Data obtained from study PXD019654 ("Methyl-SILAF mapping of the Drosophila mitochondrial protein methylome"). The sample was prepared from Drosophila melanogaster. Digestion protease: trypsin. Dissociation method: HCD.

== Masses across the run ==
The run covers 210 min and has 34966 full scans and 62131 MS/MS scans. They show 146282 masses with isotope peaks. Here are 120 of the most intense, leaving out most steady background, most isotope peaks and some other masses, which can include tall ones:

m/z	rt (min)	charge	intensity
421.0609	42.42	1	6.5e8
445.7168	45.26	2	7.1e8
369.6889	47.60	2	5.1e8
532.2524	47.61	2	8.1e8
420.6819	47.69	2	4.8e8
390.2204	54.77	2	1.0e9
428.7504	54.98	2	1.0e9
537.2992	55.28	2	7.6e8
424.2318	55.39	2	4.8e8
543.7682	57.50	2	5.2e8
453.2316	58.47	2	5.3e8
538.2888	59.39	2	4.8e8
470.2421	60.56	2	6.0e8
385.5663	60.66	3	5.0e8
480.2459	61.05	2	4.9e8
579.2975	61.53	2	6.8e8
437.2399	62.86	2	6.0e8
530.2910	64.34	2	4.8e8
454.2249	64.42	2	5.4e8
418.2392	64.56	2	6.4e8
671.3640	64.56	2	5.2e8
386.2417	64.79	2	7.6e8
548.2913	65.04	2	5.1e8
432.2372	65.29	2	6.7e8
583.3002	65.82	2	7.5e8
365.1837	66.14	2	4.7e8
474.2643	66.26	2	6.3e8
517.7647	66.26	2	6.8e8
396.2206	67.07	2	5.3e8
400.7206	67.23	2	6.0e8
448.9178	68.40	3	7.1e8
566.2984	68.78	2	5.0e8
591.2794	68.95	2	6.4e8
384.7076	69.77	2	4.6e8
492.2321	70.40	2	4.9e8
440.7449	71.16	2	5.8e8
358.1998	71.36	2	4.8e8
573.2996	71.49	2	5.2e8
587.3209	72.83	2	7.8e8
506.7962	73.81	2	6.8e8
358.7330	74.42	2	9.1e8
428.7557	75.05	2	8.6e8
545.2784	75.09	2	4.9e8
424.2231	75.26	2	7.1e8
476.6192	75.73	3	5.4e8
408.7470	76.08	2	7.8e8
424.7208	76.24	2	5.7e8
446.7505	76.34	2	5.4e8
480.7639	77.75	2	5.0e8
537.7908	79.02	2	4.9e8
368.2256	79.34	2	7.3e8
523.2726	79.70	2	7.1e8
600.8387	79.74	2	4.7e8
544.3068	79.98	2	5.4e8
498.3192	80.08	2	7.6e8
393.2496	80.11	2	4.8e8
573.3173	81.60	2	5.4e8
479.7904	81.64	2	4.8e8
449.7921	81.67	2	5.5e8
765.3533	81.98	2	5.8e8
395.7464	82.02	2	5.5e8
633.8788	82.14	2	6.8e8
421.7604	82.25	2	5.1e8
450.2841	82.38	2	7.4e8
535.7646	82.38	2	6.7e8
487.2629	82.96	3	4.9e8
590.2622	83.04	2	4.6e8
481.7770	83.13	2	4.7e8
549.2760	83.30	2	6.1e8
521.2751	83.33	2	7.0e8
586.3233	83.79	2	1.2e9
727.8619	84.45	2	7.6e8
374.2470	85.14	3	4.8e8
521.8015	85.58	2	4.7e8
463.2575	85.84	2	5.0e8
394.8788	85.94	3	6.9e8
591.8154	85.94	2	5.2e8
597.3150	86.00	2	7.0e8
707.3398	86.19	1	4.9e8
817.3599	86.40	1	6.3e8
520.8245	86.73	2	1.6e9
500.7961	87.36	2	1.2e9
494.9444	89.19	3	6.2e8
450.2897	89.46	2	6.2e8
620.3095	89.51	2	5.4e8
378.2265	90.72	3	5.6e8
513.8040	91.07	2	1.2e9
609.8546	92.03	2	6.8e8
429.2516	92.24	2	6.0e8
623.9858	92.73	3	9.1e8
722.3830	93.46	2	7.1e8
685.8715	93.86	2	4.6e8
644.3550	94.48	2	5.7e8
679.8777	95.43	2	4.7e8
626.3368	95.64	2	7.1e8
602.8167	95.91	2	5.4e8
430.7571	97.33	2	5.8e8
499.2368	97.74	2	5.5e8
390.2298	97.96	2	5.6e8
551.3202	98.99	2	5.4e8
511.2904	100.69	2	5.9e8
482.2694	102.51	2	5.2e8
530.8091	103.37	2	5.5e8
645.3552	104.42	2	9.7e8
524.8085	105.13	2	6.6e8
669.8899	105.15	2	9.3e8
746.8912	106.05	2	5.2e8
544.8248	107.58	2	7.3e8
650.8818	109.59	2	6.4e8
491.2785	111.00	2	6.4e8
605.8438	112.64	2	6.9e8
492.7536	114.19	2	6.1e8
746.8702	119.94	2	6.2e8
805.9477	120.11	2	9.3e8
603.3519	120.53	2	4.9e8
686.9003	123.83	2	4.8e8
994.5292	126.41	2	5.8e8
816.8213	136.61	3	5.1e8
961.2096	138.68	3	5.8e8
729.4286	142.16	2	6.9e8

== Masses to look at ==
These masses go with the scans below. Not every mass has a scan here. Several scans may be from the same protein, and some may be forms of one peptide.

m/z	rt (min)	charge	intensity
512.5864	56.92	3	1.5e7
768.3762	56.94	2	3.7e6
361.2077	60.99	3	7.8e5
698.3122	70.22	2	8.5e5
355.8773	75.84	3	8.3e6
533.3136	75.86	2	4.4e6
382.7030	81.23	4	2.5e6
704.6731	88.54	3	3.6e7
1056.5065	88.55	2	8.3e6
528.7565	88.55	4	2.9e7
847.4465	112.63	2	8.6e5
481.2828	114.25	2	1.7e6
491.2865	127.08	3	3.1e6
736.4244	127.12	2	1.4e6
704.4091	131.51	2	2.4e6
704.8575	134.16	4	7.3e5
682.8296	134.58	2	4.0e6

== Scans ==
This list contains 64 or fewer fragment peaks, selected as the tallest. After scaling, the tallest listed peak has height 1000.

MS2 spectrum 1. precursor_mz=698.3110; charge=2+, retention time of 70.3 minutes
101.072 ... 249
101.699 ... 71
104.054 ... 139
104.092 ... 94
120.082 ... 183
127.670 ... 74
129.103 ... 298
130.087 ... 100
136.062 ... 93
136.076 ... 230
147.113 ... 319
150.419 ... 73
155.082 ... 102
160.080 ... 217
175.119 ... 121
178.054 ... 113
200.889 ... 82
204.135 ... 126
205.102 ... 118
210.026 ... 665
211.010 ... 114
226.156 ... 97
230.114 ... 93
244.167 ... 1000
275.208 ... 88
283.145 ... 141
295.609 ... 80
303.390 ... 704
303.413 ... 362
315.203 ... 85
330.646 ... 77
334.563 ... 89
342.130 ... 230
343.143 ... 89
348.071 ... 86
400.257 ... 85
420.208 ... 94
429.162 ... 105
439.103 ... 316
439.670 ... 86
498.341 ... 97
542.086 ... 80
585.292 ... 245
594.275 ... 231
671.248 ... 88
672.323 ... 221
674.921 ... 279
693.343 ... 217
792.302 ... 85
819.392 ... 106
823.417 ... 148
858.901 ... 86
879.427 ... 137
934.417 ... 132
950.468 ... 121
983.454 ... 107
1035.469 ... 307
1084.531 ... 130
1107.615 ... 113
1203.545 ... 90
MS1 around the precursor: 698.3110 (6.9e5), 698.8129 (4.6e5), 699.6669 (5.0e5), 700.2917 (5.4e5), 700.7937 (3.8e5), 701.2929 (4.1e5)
Assigned peaks: 147.11: y1; 244.17: y2; 585.29: y5; 672.32: y6; 819.39: y7; 934.42: y8; 1035.47: y9; 129.10: y1-H2O; 130.09: y1-NH3; 226.16: y2-H2O; 343.14: b3-H2O; 205.10: a2; 342.13: int. PED; 429.16: int. SPED; 101.07: imm. Q; 104.05: imm. M; 120.08: imm. F
ID: MTQTDFSPEDPK
Confidence in the match: 0.99

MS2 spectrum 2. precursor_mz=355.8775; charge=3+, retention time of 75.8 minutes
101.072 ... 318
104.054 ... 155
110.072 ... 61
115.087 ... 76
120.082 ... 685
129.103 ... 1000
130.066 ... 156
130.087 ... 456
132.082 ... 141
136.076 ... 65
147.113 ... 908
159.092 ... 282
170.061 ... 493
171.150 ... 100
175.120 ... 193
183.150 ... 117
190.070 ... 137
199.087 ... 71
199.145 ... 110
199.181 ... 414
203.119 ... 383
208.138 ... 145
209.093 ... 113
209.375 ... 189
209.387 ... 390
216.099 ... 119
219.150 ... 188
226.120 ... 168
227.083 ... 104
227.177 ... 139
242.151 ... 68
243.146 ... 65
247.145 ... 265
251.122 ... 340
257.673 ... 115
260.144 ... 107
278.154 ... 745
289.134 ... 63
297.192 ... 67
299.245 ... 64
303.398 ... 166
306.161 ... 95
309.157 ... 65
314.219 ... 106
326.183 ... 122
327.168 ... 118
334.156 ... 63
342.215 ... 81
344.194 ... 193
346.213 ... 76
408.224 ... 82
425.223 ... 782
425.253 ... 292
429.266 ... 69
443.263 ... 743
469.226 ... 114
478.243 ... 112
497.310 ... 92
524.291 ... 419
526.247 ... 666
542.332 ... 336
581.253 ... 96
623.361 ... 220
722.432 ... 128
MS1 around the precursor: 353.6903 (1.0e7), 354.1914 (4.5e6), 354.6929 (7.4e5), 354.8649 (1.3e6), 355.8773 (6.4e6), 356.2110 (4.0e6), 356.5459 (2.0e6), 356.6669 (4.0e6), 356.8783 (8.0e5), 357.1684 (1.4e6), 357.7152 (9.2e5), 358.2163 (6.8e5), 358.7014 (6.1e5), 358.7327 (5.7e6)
Assigned peaks: 147.11: y1; 278.15: y2; 425.22: y3; 524.29: y4; 623.36: y5; 722.43: y6; 216.10: b2; 344.19: b3; 443.26: b4; 542.33: b5; 129.10: y1-H2O; 130.09: y1-NH3; 260.14: y2-H2O; 326.18: b3-H2O; 327.17: b3-NH3; 425.25: b4-H2O; 171.15: int. VV-CO; 199.15: int. VV; 219.15: int. VF-CO; 243.15: int. NK; 247.15: int. VF; 342.22: int. NKV; 346.21: int. VVF; 104.05: imm. M; 120.08: imm. F
ID: TNKVVVFMK
Confidence in the match: 0.99

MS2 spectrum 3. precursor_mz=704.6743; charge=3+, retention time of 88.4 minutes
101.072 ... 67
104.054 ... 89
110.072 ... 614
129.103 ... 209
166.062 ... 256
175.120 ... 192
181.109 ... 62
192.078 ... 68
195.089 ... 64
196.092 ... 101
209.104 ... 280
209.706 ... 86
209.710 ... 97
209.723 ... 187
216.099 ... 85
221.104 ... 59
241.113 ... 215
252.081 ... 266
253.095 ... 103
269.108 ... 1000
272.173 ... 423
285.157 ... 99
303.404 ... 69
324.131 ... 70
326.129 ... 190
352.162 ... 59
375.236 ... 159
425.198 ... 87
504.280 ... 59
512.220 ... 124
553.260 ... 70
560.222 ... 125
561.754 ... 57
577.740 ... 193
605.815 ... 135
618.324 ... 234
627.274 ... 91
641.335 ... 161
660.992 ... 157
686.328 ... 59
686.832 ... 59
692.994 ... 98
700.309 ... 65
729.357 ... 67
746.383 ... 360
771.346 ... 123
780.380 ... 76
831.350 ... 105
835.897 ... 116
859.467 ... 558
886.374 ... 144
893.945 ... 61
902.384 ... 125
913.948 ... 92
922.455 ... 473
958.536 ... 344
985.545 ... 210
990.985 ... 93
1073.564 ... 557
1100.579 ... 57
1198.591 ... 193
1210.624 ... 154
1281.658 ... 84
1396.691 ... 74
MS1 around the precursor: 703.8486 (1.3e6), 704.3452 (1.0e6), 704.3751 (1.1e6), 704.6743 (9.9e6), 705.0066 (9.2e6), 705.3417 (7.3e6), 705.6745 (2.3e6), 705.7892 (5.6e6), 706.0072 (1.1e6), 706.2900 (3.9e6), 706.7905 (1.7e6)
Assigned peaks: 175.12: y1; 375.24: y3; 504.28: y4; 618.32: y5; 746.38: y6; 859.47: y7; 958.54: y8; 1073.56: y9; 1210.62: y10; 605.82: y10++; 1281.66: y11; 641.34: y11++; 1396.69: y12; 780.38: y13++; 893.95: y15++; 922.46: y16++; 990.99: y17++; 660.99: y17+++; 269.11: b2; 326.13: b3; 425.20: b4; 553.26: b5; 831.35: b7; 902.38: b8; 577.74: b10++; 627.27: b11++; 729.36: y6-NH3; 835.90: y14-NH3++; 913.95: y16-NH3++; 241.11: a2; 181.11: int. AH-CO; 195.09: int. HG; 209.10: int. AH; 253.10: int. HD; 285.16: int. GVQ; 324.13: int. DAH; 352.16: int. HDV; 101.07: imm. Q; 104.05: imm. M; 110.07: imm. H
ID: MHGVQYDAHDVLQNESLR
Confidence in the match: 0.99

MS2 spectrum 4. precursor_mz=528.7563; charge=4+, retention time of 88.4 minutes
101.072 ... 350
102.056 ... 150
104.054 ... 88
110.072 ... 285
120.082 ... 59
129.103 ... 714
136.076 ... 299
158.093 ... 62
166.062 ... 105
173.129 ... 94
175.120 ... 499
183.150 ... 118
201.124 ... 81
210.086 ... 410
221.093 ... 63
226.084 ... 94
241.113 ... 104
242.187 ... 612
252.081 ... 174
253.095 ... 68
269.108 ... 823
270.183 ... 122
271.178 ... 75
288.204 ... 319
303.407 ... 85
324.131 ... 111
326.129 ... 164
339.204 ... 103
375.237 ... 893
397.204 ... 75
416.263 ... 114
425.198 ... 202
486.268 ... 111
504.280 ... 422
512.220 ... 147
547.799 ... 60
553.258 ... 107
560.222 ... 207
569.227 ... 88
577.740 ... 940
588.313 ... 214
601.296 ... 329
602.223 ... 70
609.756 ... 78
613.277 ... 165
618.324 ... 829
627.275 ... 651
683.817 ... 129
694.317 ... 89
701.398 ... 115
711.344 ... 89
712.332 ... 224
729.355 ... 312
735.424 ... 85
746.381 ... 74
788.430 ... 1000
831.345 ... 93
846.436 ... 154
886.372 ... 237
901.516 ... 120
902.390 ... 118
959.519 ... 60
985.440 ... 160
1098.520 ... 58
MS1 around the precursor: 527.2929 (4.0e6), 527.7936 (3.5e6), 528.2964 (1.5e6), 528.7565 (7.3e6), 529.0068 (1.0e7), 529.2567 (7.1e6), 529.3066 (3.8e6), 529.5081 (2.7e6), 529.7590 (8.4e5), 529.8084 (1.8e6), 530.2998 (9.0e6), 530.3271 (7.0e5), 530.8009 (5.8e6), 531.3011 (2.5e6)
The same neutral mass as scan 3, at another charge and at about the same time. The peaks in common include that scan's b8, b10++, b11++, y1, y3, y4, y5 and y6.
Assigned peaks: 175.12: y1; 288.20: y2; 375.24: y3; 504.28: y4; 618.32: y5; 746.38: y6; 269.11: b2; 326.13: b3; 425.20: b4; 553.26: b5; 831.35: b7; 902.39: b8; 577.74: b10++; 627.28: b11++; 683.82: b12++; 158.09: y1-NH3; 271.18: y2-NH3; 486.27: y4-H2O; 601.30: y5-NH3; 729.36: y6-NH3; 569.23: b10-NH3++; 241.11: a2; 397.20: a4; 173.13: int. SL-CO; 201.12: int. SL; 253.10: int. HD; 324.13: int. DAH; 101.07: imm. Q; 102.06: imm. E; 104.05: imm. M; 110.07: imm. H; 136.08: imm. Y
ID: MHGVQYDAHDVLQNESLR
Confidence in the match: 0.99

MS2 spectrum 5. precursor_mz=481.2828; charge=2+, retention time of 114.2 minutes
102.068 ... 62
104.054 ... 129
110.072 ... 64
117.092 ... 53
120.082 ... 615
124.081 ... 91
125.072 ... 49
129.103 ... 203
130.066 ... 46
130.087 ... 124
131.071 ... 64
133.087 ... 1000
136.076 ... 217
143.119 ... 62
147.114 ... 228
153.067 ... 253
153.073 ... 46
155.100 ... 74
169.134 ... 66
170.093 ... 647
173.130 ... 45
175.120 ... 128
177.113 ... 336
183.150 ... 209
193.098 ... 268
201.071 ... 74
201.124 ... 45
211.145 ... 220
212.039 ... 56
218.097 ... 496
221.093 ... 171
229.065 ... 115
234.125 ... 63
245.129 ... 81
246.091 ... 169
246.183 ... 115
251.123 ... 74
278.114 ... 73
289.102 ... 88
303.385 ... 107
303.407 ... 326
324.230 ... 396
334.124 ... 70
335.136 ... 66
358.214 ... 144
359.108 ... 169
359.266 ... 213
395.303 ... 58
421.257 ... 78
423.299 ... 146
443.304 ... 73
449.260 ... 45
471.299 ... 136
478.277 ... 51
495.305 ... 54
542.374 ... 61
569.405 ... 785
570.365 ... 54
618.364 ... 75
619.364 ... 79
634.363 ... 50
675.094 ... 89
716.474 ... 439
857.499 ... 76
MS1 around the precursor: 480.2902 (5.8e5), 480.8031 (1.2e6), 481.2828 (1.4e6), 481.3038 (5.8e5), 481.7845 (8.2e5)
Assigned peaks: 147.11: y1; 246.18: y2; 359.27: y3; 569.41: y5; 716.47: y6; 246.09: b2; 129.10: y1-H2O; 130.09: y1-NH3; 229.07: b2-NH3; 218.10: a2; 324.23: int. PII; 358.21: int. FPI; 423.30: int. PIIV; 471.30: int. FPII; 104.05: imm. M; 120.08: imm. F
ID: NMFPIIVK
Confidence in the match: 0.99

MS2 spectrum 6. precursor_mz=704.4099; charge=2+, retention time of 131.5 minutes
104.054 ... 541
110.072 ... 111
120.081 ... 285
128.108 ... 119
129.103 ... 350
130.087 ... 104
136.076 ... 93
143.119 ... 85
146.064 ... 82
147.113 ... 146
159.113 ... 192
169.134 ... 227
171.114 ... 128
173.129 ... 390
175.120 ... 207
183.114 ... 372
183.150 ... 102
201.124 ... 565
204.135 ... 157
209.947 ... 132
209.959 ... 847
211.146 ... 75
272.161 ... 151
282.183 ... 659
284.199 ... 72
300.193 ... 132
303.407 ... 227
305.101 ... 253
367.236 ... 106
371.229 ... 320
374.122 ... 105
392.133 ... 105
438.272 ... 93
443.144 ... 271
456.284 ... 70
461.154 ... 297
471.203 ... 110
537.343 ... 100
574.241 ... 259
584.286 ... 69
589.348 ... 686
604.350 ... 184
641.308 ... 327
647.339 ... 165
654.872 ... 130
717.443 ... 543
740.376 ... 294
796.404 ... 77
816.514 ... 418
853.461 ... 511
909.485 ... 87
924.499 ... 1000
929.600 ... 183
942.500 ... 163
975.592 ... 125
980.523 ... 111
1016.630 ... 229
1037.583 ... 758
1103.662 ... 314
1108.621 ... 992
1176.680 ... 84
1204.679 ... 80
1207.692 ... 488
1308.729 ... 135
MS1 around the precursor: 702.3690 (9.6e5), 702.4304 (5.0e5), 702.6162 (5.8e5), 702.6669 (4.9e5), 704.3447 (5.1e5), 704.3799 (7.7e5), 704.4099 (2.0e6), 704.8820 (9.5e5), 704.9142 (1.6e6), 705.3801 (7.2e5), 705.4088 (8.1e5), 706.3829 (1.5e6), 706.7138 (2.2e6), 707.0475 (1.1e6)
Assigned peaks: none
ID: not identified

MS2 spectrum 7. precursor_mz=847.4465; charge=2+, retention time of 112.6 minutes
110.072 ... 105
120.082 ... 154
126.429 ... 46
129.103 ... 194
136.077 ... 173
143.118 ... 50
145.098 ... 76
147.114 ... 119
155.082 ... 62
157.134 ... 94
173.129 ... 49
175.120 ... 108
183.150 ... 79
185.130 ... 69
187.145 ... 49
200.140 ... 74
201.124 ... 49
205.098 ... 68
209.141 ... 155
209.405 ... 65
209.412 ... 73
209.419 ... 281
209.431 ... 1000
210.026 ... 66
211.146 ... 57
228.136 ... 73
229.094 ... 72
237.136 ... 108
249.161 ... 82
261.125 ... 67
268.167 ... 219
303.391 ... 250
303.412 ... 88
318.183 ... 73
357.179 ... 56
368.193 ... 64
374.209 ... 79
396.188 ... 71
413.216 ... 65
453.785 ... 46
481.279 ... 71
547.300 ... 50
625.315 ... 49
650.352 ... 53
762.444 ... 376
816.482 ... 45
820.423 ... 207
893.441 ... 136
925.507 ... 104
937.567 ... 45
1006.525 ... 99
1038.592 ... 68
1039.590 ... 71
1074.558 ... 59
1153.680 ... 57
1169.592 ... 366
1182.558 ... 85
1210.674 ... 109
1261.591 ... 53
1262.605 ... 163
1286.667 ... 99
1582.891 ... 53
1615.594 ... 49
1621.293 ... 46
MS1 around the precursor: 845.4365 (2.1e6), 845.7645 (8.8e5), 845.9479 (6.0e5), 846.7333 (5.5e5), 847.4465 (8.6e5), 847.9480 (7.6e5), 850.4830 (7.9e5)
Assigned peaks: none
ID: no peptide assigned

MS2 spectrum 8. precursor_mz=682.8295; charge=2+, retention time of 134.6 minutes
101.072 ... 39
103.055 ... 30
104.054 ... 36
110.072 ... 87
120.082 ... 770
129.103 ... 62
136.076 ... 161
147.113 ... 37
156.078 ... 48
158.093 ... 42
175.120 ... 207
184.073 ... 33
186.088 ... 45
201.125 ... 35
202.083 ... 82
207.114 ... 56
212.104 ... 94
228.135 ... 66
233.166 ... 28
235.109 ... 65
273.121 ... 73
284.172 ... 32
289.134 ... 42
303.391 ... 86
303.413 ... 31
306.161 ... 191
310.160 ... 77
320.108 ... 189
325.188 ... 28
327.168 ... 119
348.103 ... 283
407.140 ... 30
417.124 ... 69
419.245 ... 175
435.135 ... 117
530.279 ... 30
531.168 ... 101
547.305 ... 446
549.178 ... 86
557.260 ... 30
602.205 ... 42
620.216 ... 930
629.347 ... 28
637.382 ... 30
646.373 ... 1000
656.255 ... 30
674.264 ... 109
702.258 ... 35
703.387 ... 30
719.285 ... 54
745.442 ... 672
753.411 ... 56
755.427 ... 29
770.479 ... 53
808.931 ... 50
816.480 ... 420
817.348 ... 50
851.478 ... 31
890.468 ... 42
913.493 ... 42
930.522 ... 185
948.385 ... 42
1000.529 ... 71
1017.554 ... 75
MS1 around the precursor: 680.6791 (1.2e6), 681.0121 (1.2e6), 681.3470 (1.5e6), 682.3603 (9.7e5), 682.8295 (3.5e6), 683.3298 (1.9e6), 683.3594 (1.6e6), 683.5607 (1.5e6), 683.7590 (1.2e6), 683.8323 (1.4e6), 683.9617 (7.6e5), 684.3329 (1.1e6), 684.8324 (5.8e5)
Assigned peaks: 175.12: y1; 306.16: y2; 419.25: y3; 547.31: y4; 646.37: y5; 745.44: y6; 816.48: y7; 930.52: y8; 1017.55: y9; 348.10: b3; 435.14: b4; 549.18: b5; 620.22: b6; 719.29: b7; 158.09: y1-NH3; 289.13: y2-NH3; 530.28: y4-NH3; 629.35: y5-NH3; 913.49: y8-NH3; 1000.53: y9-NH3; 417.12: b4-H2O; 531.17: b5-H2O; 602.21: b6-H2O; 702.26: b7-NH3; 320.11: a3; 407.14: a4; 184.07: int. SN-H2O; 186.09: int. NA; 202.08: int. SN; 207.11: int. FS-CO; 228.14: int. VQ; 235.11: int. FS; 273.12: int. SNA; 101.07: imm. Q; 104.05: imm. M; 120.08: imm. F
ID: C(pyrocam)GFSNAVVQIMR
Confidence in the match: 0.70
Could also be: none of these - 0.30

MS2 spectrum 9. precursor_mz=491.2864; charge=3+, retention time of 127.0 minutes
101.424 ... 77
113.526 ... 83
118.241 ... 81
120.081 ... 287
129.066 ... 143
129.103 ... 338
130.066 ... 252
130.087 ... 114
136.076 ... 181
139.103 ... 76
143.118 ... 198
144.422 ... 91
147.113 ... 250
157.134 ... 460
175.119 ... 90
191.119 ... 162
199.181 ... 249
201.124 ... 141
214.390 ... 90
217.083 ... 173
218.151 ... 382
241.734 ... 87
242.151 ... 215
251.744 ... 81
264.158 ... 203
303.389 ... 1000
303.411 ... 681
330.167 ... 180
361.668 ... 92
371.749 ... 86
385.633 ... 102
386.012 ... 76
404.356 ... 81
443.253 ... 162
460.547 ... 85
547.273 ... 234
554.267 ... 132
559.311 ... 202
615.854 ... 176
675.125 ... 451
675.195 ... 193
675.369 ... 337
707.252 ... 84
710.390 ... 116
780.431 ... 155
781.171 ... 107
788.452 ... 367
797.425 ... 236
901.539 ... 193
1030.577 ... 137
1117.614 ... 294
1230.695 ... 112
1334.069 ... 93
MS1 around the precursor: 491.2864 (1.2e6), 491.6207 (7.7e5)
Assigned peaks: 147.11: y1; 218.15: y2; 547.27: y5; 675.37: y6; 788.45: y7; 901.54: y8; 1030.58: y9; 1117.61: y10; 559.31: y10++; 1230.70: y11; 615.85: y11++; 129.07: b2; 242.15: b3; 129.10: y1-H2O; 130.09: y1-NH3; 201.12: y2-NH3; 330.17: y3-NH3; 443.25: int. IISE
ID: AGIISELLKAEEAK
Confidence in the match: 0.99

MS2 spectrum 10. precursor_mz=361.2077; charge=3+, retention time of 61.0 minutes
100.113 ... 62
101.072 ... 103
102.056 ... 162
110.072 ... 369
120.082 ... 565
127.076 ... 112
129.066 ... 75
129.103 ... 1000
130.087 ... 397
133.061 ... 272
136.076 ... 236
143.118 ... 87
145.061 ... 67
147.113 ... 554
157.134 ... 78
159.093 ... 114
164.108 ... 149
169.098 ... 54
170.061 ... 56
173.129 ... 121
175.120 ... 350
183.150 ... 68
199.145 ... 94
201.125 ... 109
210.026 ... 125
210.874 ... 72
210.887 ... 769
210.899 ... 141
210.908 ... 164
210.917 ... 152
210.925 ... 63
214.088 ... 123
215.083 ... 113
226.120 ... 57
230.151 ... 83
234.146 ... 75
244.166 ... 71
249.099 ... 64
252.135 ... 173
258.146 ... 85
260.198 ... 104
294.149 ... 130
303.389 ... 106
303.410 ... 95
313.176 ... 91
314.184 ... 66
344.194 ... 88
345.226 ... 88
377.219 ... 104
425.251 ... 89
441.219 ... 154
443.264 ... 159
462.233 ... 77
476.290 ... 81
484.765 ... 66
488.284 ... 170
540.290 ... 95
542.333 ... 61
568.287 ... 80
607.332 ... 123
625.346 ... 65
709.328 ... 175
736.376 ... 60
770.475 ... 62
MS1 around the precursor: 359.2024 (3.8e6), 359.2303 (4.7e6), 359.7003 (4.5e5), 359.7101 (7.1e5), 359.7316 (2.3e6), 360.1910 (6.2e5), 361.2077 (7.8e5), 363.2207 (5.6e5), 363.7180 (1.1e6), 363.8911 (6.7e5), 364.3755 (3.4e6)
Against scan 2, this peptide measures about 15.99 Da heavier. Recurring here: that scan's b3, b4, b5 and y1. Shifted by that mass: that scan's y2 to 294.15, y3 to 441.22, y4 to 540.29.
Assigned peaks: 147.11: y1; 294.15: y2; 441.22: y3; 540.29: y4; 344.19: b3; 443.26: b4; 542.33: b5; 129.10: y1-H2O; 130.09: y1-NH3; 230.15: y2-CH4SO; 377.22: y3-CH4SO; 476.29: y4-CH4SO; 425.25: b4-H2O; 120.08: imm. F
ID: TNKVVVFM(ox)K
Confidence in the match: 0.99

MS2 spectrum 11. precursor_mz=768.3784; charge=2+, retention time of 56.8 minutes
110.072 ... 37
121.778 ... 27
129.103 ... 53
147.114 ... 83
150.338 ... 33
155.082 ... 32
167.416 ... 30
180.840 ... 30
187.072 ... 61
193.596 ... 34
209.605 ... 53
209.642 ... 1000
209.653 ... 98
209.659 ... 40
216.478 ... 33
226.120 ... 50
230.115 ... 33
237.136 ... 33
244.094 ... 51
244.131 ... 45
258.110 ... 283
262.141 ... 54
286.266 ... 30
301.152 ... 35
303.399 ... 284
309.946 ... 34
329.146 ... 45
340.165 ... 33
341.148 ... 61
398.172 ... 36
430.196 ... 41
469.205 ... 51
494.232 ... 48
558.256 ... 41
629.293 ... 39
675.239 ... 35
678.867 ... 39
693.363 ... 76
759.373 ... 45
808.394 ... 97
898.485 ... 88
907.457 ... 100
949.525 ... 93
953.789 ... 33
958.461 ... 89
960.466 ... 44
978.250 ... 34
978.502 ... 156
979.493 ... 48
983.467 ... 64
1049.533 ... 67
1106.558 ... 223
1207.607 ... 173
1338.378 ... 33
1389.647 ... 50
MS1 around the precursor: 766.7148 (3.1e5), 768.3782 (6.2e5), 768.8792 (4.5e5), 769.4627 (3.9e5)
Assigned peaks: 147.11: y1; 262.14: y2; 494.23: y4; 693.36: y6; 808.39: y7; 907.46: y8; 978.50: y9; 1049.53: y10; 1106.56: y11; 1207.61: y12; 187.07: b2; 258.11: b3; 329.15: b4; 430.20: b5; 558.26: b7; 629.29: b8; 1389.65: b15; 129.10: y1-H2O; 244.13: y2-H2O; 469.21: b6-H2O; 230.12: a3; 301.15: a4; 759.37: prec-H2O++
ID: ADAATGAAVDKATMDK
Confidence in the match: 0.99

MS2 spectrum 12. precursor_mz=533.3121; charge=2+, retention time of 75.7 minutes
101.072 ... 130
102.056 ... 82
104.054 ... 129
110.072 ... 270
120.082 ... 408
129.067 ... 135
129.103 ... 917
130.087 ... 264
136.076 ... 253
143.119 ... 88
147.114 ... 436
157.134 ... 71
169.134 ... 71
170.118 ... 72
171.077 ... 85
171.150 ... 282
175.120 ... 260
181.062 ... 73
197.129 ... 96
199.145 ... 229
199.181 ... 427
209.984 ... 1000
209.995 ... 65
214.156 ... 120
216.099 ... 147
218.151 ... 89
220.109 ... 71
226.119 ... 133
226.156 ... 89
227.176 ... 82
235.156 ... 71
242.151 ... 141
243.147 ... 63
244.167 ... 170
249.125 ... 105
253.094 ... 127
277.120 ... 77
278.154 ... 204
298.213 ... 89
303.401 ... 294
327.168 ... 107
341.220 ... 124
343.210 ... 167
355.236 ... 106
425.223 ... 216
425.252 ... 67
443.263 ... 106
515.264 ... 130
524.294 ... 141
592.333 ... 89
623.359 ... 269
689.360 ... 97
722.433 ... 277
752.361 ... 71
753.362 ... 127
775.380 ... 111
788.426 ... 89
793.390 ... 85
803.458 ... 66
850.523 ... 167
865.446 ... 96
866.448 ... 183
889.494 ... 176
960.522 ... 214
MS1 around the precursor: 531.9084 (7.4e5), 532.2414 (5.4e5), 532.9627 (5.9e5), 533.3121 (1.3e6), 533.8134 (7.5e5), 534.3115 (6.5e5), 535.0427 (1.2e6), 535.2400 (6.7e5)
The same neutral mass as scan 2, in a different charge state and at about the same time. Shared peaks include scan 2's b2, b4, y1, y2, y3, y4, y5 and y6.
Assigned peaks: 147.11: y1; 278.15: y2; 425.22: y3; 524.29: y4; 623.36: y5; 722.43: y6; 850.52: y7; 216.10: b2; 443.26: b4; 129.10: y1-H2O; 130.09: y1-NH3; 327.17: b3-NH3; 425.25: b4-H2O; 298.21: int. VVV; 104.05: imm. M; 120.08: imm. F
ID: TNKVVVFMK
Confidence in the match: 0.99

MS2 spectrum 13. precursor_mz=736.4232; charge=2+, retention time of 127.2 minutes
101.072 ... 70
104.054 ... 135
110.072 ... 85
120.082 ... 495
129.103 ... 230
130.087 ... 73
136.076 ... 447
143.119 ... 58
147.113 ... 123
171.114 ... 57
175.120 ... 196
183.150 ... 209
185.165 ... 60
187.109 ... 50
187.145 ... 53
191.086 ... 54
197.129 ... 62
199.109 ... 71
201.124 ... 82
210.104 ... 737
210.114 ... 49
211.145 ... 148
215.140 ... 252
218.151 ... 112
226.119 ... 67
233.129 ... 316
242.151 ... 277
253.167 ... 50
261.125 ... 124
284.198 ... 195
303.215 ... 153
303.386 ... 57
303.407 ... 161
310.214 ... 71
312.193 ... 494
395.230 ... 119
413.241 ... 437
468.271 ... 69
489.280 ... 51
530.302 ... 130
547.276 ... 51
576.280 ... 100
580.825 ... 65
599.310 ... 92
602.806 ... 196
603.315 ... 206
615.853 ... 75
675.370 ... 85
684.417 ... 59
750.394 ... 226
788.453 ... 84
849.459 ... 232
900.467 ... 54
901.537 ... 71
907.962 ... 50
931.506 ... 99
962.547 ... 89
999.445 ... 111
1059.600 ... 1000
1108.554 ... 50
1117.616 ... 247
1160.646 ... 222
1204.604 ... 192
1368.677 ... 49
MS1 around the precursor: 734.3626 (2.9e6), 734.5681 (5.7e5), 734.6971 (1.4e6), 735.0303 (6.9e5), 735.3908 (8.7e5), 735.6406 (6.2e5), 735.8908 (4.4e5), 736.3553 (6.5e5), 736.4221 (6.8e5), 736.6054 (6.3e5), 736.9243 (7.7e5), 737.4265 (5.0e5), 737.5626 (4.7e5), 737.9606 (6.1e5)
The same neutral mass as scan 9, in a different charge state and at about the same time. Recurring here: scan 9's y1, y2, y5, y6, y7, y8, y10 and y11++.
Assigned peaks: 147.11: y1; 218.15: y2; 547.28: y5; 675.37: y6; 788.45: y7; 901.54: y8; 1117.62: y10; 615.85: y11++; 242.15: b3; 129.10: y1-H2O; 130.09: y1-NH3; 201.12: y2-NH3; 101.07: a2
ID: AGIISELLKAEEAK
Confidence in the match: 0.90
Probably co-isolated: YDDVDVSVAVSTDKGLITPIVFNADRK (4+), giving 303.22: y2; 489.28: y4; 750.39: y6; 849.46: y7; 962.55: y8; 1059.60: y9; 1160.65: y10

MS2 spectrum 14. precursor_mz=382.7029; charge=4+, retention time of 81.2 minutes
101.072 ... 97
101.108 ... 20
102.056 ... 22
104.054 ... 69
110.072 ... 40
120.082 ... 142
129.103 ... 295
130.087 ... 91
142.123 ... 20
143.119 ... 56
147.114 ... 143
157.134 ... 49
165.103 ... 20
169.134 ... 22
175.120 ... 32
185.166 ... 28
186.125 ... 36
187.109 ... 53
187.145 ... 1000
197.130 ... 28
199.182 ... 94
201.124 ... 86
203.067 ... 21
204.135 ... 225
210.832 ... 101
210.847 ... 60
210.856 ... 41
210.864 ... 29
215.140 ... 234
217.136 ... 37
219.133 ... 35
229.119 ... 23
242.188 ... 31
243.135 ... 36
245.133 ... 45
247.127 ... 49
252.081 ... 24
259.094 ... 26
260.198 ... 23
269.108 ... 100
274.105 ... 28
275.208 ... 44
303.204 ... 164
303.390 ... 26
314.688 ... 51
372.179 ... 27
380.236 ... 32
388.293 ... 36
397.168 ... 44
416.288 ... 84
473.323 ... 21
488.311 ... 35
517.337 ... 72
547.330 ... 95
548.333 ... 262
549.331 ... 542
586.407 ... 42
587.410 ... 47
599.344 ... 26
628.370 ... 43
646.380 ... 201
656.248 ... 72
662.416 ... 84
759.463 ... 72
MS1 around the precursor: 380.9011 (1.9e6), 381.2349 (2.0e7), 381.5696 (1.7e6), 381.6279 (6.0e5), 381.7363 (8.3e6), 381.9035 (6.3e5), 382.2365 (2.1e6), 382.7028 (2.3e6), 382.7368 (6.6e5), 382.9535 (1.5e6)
Assigned peaks: 147.11: y1; 275.21: y2; 388.29: y3; 517.34: y4; 646.38: y5; 759.46: y6; 380.24: y6++; 269.11: b2; 397.17: b3; 656.25: b6; 129.10: y1-H2O; 130.09: y1-NH3; 628.37: y5-H2O; 314.69: y5-H2O++; 101.07: imm. Q; 101.11: imm. K; 102.06: imm. E; 104.05: imm. M; 110.07: imm. H
ID: MHQSGDLIEELKK
Confidence in the match: 0.99

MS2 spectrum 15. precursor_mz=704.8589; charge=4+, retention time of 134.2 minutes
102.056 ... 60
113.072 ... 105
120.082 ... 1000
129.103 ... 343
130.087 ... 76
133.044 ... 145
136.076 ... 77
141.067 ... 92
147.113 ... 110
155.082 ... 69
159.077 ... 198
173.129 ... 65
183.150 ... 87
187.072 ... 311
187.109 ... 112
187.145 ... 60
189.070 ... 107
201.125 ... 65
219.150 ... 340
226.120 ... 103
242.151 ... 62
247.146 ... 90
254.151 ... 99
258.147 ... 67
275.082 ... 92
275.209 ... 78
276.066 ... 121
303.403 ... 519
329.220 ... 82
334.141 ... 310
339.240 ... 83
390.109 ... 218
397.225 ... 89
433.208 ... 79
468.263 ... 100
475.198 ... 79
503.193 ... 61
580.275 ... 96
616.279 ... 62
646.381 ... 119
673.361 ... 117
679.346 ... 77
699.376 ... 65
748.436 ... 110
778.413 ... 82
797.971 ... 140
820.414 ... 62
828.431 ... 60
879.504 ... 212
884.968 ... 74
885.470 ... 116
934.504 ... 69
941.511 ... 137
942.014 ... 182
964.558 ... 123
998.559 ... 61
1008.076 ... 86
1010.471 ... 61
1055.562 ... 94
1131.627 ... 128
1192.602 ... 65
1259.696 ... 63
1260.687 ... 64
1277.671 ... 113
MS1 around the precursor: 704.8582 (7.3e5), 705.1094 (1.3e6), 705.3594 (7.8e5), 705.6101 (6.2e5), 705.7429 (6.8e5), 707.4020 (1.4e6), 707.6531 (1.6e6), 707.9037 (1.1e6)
Compared with scan 14, the neutral mass is about 1288.62 Da heavier. Shared peaks include that scan's y1, y2 and y5.
Assigned peaks: 147.11: y1; 275.21: y2; 646.38: y5; 1131.63: y10; 1259.70: y11; 828.43: y14++; 884.97: y15++; 941.51: y16++; 1055.56: y18++; 1192.60: y21++; 187.07: b2; 334.14: b3; 433.21: b4; 129.10: y1-H2O; 130.09: y1-NH3; 159.08: a2; 275.08: int. GGC(cam); 390.11: int. GGC(cam)D; 102.06: imm. E; 120.08: imm. F; 133.04: imm. C(cam); 885.47: y15++ M+1; 942.01: y16++ M+1
ID: GEFVGGC(cam)DILLQMHQSGDLIEELKK
Confidence in the match: 0.99

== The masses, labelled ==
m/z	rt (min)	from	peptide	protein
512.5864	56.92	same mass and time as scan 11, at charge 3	ADAATGAAVDKATMDK	Grx5
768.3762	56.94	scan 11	ADAATGAAVDKATMDK	Grx5
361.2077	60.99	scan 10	TNKVVVFM(ox)K	Grx5
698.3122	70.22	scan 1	MTQTDFSPEDPK	Cyp6a23
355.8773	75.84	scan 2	TNKVVVFMK	Grx5
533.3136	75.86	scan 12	TNKVVVFMK	Grx5
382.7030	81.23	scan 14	MHQSGDLIEELKK	Grx5
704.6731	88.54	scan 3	MHGVQYDAHDVLQNESLR	Grx5
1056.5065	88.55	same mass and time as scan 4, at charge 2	MHGVQYDAHDVLQNESLR	Grx5
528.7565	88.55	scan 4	MHGVQYDAHDVLQNESLR	Grx5
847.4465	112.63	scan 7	unknown	-
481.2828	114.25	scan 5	NMFPIIVK	Cyp6a23
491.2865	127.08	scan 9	AGIISELLKAEEAK	Grx5
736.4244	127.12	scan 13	AGIISELLKAEEAK	Grx5
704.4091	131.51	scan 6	unknown	-
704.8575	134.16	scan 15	GEFVGGC(cam)DILLQMHQSGDLIEELKK	Grx5
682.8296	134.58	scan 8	C(pyrocam)GFSNAVVQIMR (uncertain)	Grx5, if the peptide is right

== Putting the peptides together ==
- Scans 1 and 5: 2 peptides of Probable cytochrome P450 6a23 (Cyp6a23, Q9V771). These scans cover residues 144-151 and 377-388 of its 502 residues.
- Scans 2, 3, 4, 9, 10, 11, 12, 13, 14 and 15: 6 peptides of Glutaredoxin-related protein 5, mitochondrial (Grx5, Q8SXQ5). These scans cover residues 31-46, 50-58, 78-95 and 114-152 of its 159 residues. Scan 8 may belong here too.